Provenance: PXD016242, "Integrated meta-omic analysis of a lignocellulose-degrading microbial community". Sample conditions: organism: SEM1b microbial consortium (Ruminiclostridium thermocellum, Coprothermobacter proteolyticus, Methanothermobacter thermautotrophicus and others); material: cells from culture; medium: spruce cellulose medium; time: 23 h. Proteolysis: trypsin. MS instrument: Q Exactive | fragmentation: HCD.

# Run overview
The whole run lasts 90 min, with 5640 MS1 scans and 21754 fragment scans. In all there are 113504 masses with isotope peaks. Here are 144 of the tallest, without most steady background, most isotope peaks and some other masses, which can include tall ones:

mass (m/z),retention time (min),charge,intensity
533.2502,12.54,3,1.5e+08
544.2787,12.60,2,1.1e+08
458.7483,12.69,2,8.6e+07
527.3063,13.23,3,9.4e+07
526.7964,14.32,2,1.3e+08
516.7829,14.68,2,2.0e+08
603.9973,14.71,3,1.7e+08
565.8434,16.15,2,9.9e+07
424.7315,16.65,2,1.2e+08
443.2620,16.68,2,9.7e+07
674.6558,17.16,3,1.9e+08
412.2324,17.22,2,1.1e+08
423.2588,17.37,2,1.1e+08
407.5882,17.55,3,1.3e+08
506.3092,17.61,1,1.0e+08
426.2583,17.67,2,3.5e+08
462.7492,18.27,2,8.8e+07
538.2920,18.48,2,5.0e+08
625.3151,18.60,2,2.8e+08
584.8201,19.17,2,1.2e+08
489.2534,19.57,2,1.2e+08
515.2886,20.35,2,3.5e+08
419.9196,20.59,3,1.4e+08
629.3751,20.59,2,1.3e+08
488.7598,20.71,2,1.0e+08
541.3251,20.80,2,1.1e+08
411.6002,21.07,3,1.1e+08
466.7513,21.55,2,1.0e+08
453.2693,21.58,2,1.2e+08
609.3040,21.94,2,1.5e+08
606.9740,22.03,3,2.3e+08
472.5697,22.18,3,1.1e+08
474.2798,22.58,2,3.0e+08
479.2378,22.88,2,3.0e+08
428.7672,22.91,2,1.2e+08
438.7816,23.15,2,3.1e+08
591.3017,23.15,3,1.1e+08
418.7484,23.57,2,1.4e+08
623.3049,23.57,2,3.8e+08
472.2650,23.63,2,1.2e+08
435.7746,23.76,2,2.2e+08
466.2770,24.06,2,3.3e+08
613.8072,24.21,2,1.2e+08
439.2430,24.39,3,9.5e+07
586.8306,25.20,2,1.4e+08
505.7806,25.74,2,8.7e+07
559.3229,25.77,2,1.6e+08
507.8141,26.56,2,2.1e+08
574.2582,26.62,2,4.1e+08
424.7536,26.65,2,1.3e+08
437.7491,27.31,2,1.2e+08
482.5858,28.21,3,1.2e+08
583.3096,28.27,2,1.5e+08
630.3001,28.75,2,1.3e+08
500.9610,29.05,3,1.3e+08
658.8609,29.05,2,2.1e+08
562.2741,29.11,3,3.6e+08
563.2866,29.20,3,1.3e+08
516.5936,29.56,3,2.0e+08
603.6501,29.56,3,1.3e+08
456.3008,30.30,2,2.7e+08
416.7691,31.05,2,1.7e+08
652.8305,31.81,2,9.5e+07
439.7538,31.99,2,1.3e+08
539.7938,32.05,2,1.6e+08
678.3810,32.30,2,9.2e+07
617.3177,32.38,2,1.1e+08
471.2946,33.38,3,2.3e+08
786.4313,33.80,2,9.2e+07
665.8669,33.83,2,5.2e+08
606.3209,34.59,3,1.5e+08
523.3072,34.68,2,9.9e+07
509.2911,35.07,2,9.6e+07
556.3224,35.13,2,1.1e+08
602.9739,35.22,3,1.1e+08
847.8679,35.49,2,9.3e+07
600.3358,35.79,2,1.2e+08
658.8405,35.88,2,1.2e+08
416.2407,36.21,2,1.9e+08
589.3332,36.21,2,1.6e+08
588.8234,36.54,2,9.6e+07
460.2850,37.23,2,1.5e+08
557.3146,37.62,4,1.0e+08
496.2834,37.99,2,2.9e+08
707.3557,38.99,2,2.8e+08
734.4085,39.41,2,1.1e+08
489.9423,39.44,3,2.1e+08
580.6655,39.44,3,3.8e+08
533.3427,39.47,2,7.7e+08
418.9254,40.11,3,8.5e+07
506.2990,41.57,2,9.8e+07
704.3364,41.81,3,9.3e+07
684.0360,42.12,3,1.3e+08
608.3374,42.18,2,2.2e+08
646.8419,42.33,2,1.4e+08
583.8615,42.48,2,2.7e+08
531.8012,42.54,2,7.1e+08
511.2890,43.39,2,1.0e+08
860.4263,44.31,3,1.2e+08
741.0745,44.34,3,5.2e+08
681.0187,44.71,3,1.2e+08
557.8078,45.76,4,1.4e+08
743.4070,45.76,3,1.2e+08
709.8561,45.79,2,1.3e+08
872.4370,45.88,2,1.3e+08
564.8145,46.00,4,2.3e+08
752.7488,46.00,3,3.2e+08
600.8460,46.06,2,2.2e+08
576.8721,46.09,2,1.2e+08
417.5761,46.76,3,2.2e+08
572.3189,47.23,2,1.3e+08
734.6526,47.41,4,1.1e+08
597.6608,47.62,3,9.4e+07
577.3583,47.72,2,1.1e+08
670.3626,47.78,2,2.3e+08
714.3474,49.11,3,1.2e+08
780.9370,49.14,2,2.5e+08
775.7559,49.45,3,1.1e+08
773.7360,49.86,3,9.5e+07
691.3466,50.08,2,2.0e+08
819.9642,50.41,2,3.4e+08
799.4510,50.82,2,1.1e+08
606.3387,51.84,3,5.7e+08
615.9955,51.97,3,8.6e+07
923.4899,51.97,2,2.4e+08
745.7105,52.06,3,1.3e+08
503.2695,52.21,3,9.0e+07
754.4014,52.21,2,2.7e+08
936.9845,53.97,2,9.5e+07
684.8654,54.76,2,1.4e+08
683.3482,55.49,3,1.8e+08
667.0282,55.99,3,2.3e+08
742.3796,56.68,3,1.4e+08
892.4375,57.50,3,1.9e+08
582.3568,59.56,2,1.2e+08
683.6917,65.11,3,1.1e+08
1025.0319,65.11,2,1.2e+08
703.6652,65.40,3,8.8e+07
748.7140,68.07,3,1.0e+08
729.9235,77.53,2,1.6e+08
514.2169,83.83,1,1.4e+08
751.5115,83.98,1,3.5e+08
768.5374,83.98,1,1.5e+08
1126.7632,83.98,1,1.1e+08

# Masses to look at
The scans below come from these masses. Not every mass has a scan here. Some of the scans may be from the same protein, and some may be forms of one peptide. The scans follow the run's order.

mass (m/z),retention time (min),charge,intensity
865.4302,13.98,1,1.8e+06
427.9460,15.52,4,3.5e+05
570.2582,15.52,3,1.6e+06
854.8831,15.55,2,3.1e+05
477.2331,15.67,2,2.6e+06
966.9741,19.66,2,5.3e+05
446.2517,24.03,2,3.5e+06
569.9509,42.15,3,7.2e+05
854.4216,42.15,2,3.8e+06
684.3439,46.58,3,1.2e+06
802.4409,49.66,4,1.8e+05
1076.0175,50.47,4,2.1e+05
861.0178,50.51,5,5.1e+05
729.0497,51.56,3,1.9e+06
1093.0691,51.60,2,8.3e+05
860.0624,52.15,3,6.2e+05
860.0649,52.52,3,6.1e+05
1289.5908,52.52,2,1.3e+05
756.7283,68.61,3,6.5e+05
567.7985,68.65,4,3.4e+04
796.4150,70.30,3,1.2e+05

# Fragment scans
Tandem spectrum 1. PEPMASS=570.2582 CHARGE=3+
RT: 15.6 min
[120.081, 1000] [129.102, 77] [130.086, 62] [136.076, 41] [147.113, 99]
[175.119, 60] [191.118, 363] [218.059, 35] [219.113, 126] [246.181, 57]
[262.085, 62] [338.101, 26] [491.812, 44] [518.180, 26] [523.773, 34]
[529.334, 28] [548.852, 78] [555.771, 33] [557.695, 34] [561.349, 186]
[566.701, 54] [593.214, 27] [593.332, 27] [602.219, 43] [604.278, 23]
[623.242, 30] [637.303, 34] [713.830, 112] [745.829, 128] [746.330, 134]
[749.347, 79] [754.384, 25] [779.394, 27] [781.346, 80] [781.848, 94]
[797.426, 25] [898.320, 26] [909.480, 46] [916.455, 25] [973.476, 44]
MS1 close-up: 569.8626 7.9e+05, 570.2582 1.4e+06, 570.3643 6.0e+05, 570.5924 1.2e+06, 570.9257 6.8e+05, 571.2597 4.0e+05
Fragment matches: 147.113 [y(1)], 246.181 [y(2)], 593.332 [y(5)], 779.394 [y(7)], 916.455 [y(8)], 973.476 [y(9)], 555.771 [y(10)++], 637.303 [y(11)++], 745.829 [y(13)++], 781.346 [y(14)++], 219.113 [b(2)], 129.102 [y(1)-H2O], 130.086 [y(1)-NH3], 529.334 [y(5)-CH4SO], 909.480 [y(9)-CH4SO], 523.773 [y(10)-CH4SO++], 713.830 [y(13)-CH4SO++], 749.347 [y(14)-CH4SO++], 191.118 [a(2)], 218.059 [internal GC[Carbamidomethyl]], 518.180 [internal GC[Carbamidomethyl]YH], 120.081 [immonium F], 136.076 [immonium Y], 746.330 [y(13)++ 13C], 781.848 [y(14)++ 13C]
Candidate sequences:
1) FAGC[Carbamidomethyl]YHGHADSM[Oxidation]LVK | confident
Protein: Glutamate-1-semialdehyde 2,1-aminomutase (hemL, A3DIF3, Acetivibrio thermocellus)

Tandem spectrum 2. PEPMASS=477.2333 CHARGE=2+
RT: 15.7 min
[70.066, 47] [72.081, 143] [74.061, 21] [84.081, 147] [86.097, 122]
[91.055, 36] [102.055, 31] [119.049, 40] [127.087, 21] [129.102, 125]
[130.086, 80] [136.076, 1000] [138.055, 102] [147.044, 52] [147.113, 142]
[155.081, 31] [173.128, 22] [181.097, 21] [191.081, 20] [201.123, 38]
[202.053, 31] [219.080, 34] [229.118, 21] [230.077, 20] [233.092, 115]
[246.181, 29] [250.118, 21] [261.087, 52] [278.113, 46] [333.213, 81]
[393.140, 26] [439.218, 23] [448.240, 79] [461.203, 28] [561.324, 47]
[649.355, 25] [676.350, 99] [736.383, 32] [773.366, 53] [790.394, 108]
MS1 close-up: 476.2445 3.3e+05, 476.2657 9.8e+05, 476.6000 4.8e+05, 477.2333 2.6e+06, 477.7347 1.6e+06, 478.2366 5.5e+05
Fragment matches: 147.113 [y(1)], 246.181 [y(2)], 333.213 [y(3)], 448.240 [y(4)], 561.324 [y(5)], 676.350 [y(6)], 790.394 [y(7)], 278.113 [b(2)], 393.140 [b(3)], 129.102 [y(1)-H2O], 130.086 [y(1)-NH3], 773.366 [y(7)-NH3], 261.087 [b(2)-NH3], 250.118 [a(2)], 201.123 [internal DI-CO], 229.118 [internal DI], 230.077 [internal ND], 72.081 [immonium V], 84.081 [immonium K-NH3], 86.097 [immonium L/I], 136.076 [immonium Y]
Candidate sequences:
1) YNDIDSVK | confident
Protein: Glutamate-1-semialdehyde 2,1-aminomutase (hemL, A3DIF3, Acetivibrio thermocellus)

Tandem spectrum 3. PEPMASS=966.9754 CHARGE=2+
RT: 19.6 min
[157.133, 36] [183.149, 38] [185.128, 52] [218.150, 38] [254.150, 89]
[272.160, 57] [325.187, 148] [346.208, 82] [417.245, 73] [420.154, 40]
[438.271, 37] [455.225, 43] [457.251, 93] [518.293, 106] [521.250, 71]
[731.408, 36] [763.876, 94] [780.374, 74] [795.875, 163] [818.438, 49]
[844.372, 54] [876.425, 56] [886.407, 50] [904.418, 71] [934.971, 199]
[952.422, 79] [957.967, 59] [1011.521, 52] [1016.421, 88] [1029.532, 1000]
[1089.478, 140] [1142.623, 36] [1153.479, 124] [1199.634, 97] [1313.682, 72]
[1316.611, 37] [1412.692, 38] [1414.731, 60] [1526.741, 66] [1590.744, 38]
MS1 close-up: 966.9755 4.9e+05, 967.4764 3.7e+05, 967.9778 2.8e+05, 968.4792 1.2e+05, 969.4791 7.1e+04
Fragment matches: 218.150 [y(2)], 346.208 [y(4)], 417.245 [y(5)], 518.293 [y(6)], 731.408 [y(9)], 818.438 [y(10)], 1029.532 [y(12)], 1142.623 [y(13)], 1199.634 [y(14)], 1313.682 [y(15)], 1414.731 [y(16)], 904.418 [b(10)], 272.160 [y(3)-NH3], 1011.521 [y(12)-H2O], 455.225 [b(6)-CH4SO], 886.407 [b(10)-H2O], 876.425 [a(10)], 934.971 [p-CH4SO++], 957.967 [p-H2O++], 325.187 [internal IPN], 420.154 [internal M[Oxidation]TNG]
Candidate sequences:
1) VGSGAM[Oxidation]TNGIPNSGGVTAGAAK | confident
Protein: Glutamate-1-semialdehyde 2,1-aminomutase (hemL, A3DIF3, Acetivibrio thermocellus)

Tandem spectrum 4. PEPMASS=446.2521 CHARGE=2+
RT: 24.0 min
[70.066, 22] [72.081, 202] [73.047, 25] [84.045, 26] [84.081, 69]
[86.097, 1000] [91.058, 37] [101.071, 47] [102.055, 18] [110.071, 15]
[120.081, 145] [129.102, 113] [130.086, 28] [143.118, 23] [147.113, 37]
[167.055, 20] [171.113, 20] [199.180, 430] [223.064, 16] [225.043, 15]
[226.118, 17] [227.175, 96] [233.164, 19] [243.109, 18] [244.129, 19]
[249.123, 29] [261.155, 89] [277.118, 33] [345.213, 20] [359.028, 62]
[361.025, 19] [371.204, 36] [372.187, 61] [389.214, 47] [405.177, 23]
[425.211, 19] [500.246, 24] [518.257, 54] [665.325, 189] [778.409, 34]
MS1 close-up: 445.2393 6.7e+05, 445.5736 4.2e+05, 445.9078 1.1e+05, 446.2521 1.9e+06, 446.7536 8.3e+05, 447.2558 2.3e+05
Fragment matches: 147.113 [y(1)], 261.155 [y(2)], 389.214 [y(3)], 518.257 [y(4)], 665.325 [y(5)], 778.409 [y(6)], 227.175 [b(2)], 129.102 [y(1)-H2O], 130.086 [y(1)-NH3], 244.129 [y(2)-NH3], 371.204 [y(3)-H2O], 372.187 [y(3)-NH3], 500.246 [y(4)-H2O], 199.180 [a(2)], 243.109 [internal QN], 249.123 [internal FE-CO], 277.118 [internal FE], 405.177 [internal FEQ], 84.045 [immonium E-H2O], 84.081 [immonium K-NH3], 86.097 [immonium L/I], 101.071 [immonium Q], 102.055 [immonium E], 120.081 [immonium F]
Candidate sequences:
1) LLFEQNK | confident
Protein: Glutamate-1-semialdehyde 2,1-aminomutase (hemL, A3DIF3, Acetivibrio thermocellus)

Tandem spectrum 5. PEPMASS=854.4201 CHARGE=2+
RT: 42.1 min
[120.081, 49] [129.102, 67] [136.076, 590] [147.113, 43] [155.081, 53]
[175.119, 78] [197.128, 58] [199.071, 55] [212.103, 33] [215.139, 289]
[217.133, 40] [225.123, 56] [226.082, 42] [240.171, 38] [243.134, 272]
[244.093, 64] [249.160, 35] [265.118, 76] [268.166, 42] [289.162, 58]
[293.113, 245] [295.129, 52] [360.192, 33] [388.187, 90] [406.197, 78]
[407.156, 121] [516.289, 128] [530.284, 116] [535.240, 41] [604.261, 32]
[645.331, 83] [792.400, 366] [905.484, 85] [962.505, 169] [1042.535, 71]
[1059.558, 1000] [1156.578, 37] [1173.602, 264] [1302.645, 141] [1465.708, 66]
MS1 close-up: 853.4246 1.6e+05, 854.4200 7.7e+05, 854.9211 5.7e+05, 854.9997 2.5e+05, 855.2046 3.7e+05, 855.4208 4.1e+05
Fragment matches: 175.119 [y(1)], 289.162 [y(2)], 516.289 [y(4)], 645.331 [y(5)], 792.400 [y(6)], 905.484 [y(7)], 962.505 [y(8)], 1059.558 [y(9)], 530.284 [y(9)++], 1173.602 [y(10)], 1302.645 [y(11)], 1465.708 [y(12)], 243.134 [b(2)], 406.197 [b(3)], 535.240 [b(4)], 1042.535 [y(9)-NH3], 1156.578 [y(10)-NH3], 225.123 [b(2)-H2O], 388.187 [b(3)-H2O], 215.139 [a(2)], 155.081 [internal PG], 212.103 [internal NP], 226.082 [internal EN-H2O], 244.093 [internal EN], 265.118 [internal YE-CO], 268.166 [internal PGI], 293.113 [internal YE], 407.156 [internal YEN], 120.081 [immonium F], 136.076 [immonium Y]
Candidate sequences:
1) ELYENPGIFENINR | confident
Protein: Glutamate-1-semialdehyde 2,1-aminomutase (hemL, A3DIF3, Acetivibrio thermocellus)

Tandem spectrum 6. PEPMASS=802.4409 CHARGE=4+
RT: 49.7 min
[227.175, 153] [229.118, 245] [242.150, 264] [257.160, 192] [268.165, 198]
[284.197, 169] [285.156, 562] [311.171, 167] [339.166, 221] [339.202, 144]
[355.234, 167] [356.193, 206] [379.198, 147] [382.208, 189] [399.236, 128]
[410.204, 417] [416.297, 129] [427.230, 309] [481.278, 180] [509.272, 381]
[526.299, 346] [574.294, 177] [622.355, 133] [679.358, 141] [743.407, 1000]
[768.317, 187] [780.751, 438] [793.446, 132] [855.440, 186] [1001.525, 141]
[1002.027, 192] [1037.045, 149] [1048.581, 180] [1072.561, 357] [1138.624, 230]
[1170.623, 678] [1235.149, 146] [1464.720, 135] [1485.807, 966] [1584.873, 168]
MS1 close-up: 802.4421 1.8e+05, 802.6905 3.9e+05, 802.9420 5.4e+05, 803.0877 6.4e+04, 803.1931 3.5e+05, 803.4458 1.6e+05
Fragment matches: 416.297 [y(3)], 1048.581 [y(8)], 1485.807 [y(12)], 743.407 [y(12)++], 1584.873 [y(13)], 1001.525 [y(17)++], 1037.045 [y(18)++], 1072.561 [y(19)++], 1170.623 [y(21)++], 780.751 [y(21)+++], 1235.149 [y(22)++], 285.156 [b(3)], 356.193 [b(4)], 427.230 [b(5)], 526.299 [b(6)], 1138.624 [y(21)-CH4SO++], 339.166 [b(4)-NH3], 410.204 [b(5)-NH3], 509.272 [b(6)-NH3], 622.355 [b(7)-NH3], 257.160 [a(3)], 399.236 [a(5)], 229.118 [internal VE], 242.150 [internal AAV], 268.165 [internal PVA], 284.197 [internal AVI], 339.202 [internal PVAA], 355.234 [internal IAAV], 1002.027 [y(17)++ 13C]
Candidate sequences:
1) GNIAAVIVEPVAANM[Oxidation]GVVPPKDNFLEELRK | fairly confident
Protein: Glutamate-1-semialdehyde 2,1-aminomutase (hemL, A3DIF3, Acetivibrio thermocellus)

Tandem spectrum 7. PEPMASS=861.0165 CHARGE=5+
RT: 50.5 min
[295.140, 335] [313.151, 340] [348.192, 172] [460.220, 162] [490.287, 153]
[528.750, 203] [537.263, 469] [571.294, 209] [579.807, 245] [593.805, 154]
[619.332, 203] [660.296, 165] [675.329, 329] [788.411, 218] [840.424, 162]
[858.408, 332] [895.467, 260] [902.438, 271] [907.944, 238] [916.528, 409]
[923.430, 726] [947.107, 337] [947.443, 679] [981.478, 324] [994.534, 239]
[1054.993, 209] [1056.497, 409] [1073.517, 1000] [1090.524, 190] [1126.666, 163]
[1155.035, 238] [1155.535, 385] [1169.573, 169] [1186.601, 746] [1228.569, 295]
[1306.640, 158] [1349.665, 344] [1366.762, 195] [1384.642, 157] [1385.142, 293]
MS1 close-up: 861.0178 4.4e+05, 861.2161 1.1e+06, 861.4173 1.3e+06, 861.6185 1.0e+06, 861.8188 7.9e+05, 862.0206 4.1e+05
Fragment matches: 490.287 [y(4)], 619.332 [y(5)], 1306.640 [y(11)], 858.408 [y(15)++], 907.944 [y(16)++], 981.478 [y(17)++], 1054.993 [y(18)++], 1090.524 [y(19)++], 1155.035 [y(20)++], 1228.569 [y(21)++], 1384.642 [y(24)++], 923.430 [y(24)+++], 947.107 [y(25)+++], 675.329 [b(5)], 788.411 [b(6)], 1073.517 [b(9)], 537.263 [b(9)++], 1186.601 [b(10)], 593.805 [b(10)++], 1349.665 [b(11)], 1056.497 [b(9)-NH3], 528.750 [b(9)-NH3++], 1169.573 [b(10)-NH3], 295.140 [internal PSQ-H2O], 313.151 [internal PSQ], 348.192 [internal YIA], 460.220 [internal PSQF], 660.296 [internal PSQFEA], 947.443 [y(25)+++ 13C], 1155.535 [y(20)++ 13C], 1385.142 [y(24)++ 13C]
Candidate sequences:
1) YFNHLLNNGIYIAPSQFEAM[Oxidation]FVSNAHTDKDIDETLEK | confident
Protein: Glutamate-1-semialdehyde 2,1-aminomutase (hemL, A3DIF3, Acetivibrio thermocellus)

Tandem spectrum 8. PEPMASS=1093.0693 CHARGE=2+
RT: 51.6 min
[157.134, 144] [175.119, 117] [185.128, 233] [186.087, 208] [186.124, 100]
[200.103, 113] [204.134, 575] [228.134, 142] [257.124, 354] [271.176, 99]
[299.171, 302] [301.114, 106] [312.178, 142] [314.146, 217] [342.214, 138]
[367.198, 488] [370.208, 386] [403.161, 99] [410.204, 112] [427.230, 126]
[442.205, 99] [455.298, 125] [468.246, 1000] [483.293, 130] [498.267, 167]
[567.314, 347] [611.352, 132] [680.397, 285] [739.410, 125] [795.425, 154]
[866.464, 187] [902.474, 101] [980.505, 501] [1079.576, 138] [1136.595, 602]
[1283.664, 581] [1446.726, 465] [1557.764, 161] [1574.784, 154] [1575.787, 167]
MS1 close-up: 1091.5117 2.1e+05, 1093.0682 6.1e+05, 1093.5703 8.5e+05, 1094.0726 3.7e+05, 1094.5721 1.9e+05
Fragment matches: 204.134 [y(2)], 367.198 [y(3)], 468.246 [y(4)], 567.314 [y(5)], 680.397 [y(6)], 795.425 [y(7)], 866.464 [y(8)], 980.505 [y(9)], 1079.576 [y(10)], 1136.595 [y(11)], 1283.664 [y(12)], 1446.726 [y(13)], 1574.784 [y(14)], 185.128 [b(2)], 483.293 [b(6)], 611.352 [b(7)], 739.410 [b(8)], 902.474 [b(9)], 186.124 [y(2)-H2O], 1557.764 [y(14)-NH3], 157.134 [a(2)], 455.298 [a(6)], 186.087 [internal NA], 200.103 [internal AQ], 228.134 [internal IGG], 257.124 [internal QQ], 299.171 [internal AIGG], 301.114 [internal NAD], 314.146 [internal GGAQ], 1575.787 [y(14) 13C]
Candidate sequences:
1) LAIGGAQQYFGVNADLVTYGK | confident
Protein: Glutamate-1-semialdehyde 2,1-aminomutase (hemL, A3DIF3, Acetivibrio thermocellus)

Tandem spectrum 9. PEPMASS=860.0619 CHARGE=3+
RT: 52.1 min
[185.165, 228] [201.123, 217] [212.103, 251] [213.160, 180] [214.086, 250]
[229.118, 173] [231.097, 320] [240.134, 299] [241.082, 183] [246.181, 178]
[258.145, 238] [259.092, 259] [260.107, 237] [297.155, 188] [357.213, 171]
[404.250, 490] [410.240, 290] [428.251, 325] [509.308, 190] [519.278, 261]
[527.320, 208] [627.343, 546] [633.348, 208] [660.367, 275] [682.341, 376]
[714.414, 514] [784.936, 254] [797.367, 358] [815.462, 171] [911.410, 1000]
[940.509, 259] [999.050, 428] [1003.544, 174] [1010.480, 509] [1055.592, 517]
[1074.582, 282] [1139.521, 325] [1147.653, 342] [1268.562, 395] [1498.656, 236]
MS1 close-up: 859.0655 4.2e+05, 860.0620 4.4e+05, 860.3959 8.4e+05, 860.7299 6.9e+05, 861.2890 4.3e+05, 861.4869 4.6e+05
Fragment matches: 246.181 [y(2)], 404.250 [y(4)], 519.278 [y(5)], 682.341 [y(6)], 797.367 [y(7)], 911.410 [y(8)], 1010.480 [y(9)], 1139.521 [y(10)], 1268.562 [y(11)], 1498.656 [y(13)], 428.251 [b(5)], 527.320 [b(6)], 297.155 [b(4)-H2O], 410.240 [b(5)-H2O], 509.308 [b(6)-H2O], 185.165 [internal LV-CO], 201.123 [internal SL], 213.160 [internal LV], 229.118 [internal EV], 231.097 [internal TE], 240.134 [internal GSL-H2O], 241.082 [internal EE-H2O], 258.145 [internal GSL], 259.092 [internal EE], 260.107 [internal VC[Carbamidomethyl]], 357.213 [internal VGSL]
Candidate sequences:
1) AVGSLVC[Carbamidomethyl]VFM[Oxidation]TEEEVNDYDSAVK | confident
Protein: Glutamate-1-semialdehyde 2,1-aminomutase (hemL, A3DIF3, Acetivibrio thermocellus)

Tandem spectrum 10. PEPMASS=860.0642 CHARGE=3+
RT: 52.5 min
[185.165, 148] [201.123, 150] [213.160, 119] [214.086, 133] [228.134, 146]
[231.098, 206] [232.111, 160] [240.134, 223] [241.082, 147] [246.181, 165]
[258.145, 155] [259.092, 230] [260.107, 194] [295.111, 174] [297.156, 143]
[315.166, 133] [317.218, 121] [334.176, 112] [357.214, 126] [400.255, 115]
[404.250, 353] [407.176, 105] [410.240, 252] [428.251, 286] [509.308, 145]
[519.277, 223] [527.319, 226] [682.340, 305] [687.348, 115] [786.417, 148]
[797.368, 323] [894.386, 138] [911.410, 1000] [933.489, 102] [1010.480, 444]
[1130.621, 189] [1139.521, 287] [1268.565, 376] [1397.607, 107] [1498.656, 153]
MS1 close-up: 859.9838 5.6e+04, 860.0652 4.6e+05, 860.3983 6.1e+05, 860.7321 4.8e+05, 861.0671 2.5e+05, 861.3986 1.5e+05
The same precursor as scan 9 and at about the same time. The peaks in common include scan 9's y(5), y(6), y(7), y(8), y(9), y(10), y(11) and y(13).
Fragment matches: 246.181 [y(2)], 317.218 [y(3)], 404.250 [y(4)], 519.277 [y(5)], 682.340 [y(6)], 797.368 [y(7)], 911.410 [y(8)], 1010.480 [y(9)], 1139.521 [y(10)], 1268.565 [y(11)], 1397.607 [y(12)], 1498.656 [y(13)], 228.134 [b(3)], 315.166 [b(4)], 428.251 [b(5)], 527.319 [b(6)], 687.348 [b(7)], 786.417 [b(8)], 933.489 [b(9)], 894.386 [y(8)-NH3], 297.156 [b(4)-H2O], 410.240 [b(5)-H2O], 509.308 [b(6)-H2O], 400.255 [a(5)], 185.165 [internal LV-CO], 201.123 [internal SL], 213.160 [internal LV], 231.098 [internal TE], 232.111 [internal VC[Carbamidomethyl]-CO], 240.134 [internal GSL-H2O], 241.082 [internal EE-H2O], 258.145 [internal GSL], 259.092 [internal EE], 260.107 [internal VC[Carbamidomethyl]], 295.111 [internal FM[Oxidation]], 357.214 [internal VGSL], 407.176 [internal C[Carbamidomethyl]VF]
Candidate sequences:
1) AVGSLVC[Carbamidomethyl]VFM[Oxidation]TEEEVNDYDSAVK | confident
Protein: Glutamate-1-semialdehyde 2,1-aminomutase (hemL, A3DIF3, Acetivibrio thermocellus)

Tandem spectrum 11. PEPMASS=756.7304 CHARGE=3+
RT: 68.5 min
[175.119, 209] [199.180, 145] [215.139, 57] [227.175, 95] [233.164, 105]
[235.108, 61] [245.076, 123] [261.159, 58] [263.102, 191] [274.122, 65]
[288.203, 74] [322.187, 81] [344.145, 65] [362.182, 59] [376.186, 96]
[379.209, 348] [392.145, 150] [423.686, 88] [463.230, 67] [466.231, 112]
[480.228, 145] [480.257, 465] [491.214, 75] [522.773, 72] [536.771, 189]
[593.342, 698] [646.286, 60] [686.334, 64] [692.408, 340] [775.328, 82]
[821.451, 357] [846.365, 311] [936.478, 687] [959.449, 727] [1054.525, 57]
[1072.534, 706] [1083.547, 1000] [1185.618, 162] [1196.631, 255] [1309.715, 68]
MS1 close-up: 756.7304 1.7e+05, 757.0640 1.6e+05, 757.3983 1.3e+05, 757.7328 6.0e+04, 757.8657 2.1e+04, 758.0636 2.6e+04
Fragment matches: 175.119 [y(1)], 322.187 [y(2)], 379.209 [y(3)], 480.257 [y(4)], 593.342 [y(5)], 692.408 [y(6)], 821.451 [y(7)], 936.478 [y(8)], 1083.547 [y(9)], 1196.631 [y(10)], 1309.715 [y(11)], 274.122 [b(2)], 646.286 [b(5)], 775.328 [b(6)], 846.365 [b(7)], 423.686 [b(7)++], 959.449 [b(8)], 480.228 [b(8)++], 1072.534 [b(9)], 536.771 [b(9)++], 1185.618 [b(10)], 362.182 [y(3)-NH3], 463.230 [y(4)-NH3], 1054.525 [b(9)-H2O], 199.180 [internal LL-CO], 215.139 [internal IT], 227.175 [internal LL], 233.164 [internal IF-CO], 235.108 [internal FD-CO], 245.076 [internal DE], 261.159 [internal IF], 263.102 [internal FD], 344.145 [internal DEV], 376.186 [internal IFD], 392.145 [internal FDE], 491.214 [internal FDEV]
Candidate sequences:
1) LC[Carbamidomethyl]DKEEALLIFDEVITGFR | fairly confident
Protein: Glutamate-1-semialdehyde 2,1-aminomutase (hemL, A3DIF3, Acetivibrio thermocellus)

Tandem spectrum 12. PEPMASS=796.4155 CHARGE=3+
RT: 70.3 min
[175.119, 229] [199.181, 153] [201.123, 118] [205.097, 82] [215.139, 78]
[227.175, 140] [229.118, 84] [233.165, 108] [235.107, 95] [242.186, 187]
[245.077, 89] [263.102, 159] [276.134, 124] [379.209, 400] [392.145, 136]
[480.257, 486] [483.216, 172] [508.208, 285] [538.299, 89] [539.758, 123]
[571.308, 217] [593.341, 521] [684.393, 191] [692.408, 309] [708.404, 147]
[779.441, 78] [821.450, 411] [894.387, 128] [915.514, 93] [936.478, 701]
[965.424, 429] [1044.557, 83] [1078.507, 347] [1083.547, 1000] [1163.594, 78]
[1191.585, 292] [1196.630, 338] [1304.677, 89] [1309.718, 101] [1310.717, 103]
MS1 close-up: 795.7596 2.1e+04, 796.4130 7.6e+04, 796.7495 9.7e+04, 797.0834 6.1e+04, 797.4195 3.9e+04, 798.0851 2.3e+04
Compared with scan 11, the neutral mass is about 119.06 Da heavier. Recurring here: scan 11's y(4), y(5), y(6), y(7), y(8), y(9), y(10) and y(11). Moved by the same mass, divided by the ion's charge: that scan's b(6) to 894.387 (b(7) here), b(7) to 965.424 (b(8) here), b(7)++ to 483.216 (b(8)++ here), b(8) to 1078.507 (b(9) here), b(8)++ to 539.758 (b(9)++ here).
Fragment matches: 175.119 [y(1)], 379.209 [y(3)], 480.257 [y(4)], 593.341 [y(5)], 692.408 [y(6)], 821.450 [y(7)], 936.478 [y(8)], 1083.547 [y(9)], 1196.630 [y(10)], 1309.718 [y(11)], 242.186 [b(2)], 508.208 [b(4)], 894.387 [b(7)], 965.424 [b(8)], 483.216 [b(8)++], 1078.507 [b(9)], 539.758 [b(9)++], 1191.585 [b(10)], 1304.677 [b(11)], 1163.594 [a(10)], 199.181 [internal LL-CO], 201.123 [internal EV-CO], 205.097 [internal GF], 215.139 [internal IT], 227.175 [internal LL], 229.118 [internal EV], 235.107 [internal FD-CO], 245.077 [internal DE], 263.102 [internal FD], 392.145 [internal FDE], 1310.717 [y(11) 13C]
Candidate sequences:
1) KLC[Trioxidation]DKEEALLIFDEVITGFR | leaning
Protein: Glutamate-1-semialdehyde 2,1-aminomutase (hemL, A3DIF3, Acetivibrio thermocellus), if the peptide is right

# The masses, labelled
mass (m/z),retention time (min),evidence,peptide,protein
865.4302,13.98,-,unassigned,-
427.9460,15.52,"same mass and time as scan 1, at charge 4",FAGC[Carbamidomethyl]YHGHADSM[Oxidation]LVK,hemL
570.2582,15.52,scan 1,FAGC[Carbamidomethyl]YHGHADSM[Oxidation]LVK,hemL
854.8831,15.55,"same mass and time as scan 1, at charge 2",FAGC[Carbamidomethyl]YHGHADSM[Oxidation]LVK,hemL
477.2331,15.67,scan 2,YNDIDSVK,hemL
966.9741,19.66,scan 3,VGSGAM[Oxidation]TNGIPNSGGVTAGAAK,hemL
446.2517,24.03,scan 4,LLFEQNK,hemL
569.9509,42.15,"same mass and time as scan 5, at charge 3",ELYENPGIFENINR,hemL
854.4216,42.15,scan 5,ELYENPGIFENINR,hemL
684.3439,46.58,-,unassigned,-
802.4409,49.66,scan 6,GNIAAVIVEPVAANM[Oxidation]GVVPPKDNFLEELRK,hemL
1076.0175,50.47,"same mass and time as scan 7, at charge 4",YFNHLLNNGIYIAPSQFEAM[Oxidation]FVSNAHTDKDIDETLEK,hemL
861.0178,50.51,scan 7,YFNHLLNNGIYIAPSQFEAM[Oxidation]FVSNAHTDKDIDETLEK,hemL
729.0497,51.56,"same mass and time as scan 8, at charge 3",LAIGGAQQYFGVNADLVTYGK,hemL
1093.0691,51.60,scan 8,LAIGGAQQYFGVNADLVTYGK,hemL
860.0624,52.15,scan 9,AVGSLVC[Carbamidomethyl]VFM[Oxidation]TEEEVNDYDSAVK,hemL
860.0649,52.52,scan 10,AVGSLVC[Carbamidomethyl]VFM[Oxidation]TEEEVNDYDSAVK,hemL
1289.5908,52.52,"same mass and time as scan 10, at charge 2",AVGSLVC[Carbamidomethyl]VFM[Oxidation]TEEEVNDYDSAVK,hemL
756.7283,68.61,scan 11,LC[Carbamidomethyl]DKEEALLIFDEVITGFR,hemL
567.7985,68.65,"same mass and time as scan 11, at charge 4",LC[Carbamidomethyl]DKEEALLIFDEVITGFR,hemL
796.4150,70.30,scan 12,KLC[Trioxidation]DKEEALLIFDEVITGFR (uncertain),"hemL, if the peptide is right"

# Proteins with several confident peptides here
- Scans 1, 2, 3, 4, 5, 6, 7, 8, 9, 10 and 11: 10 peptides of Glutamate-1-semialdehyde 2,1-aminomutase (hemL, A3DIF3, Acetivibrio thermocellus). These scans cover residues 140-176, 183-267, 316-329, 348-370 and 379-415 of its 427 residues. Scan 12 may belong here too.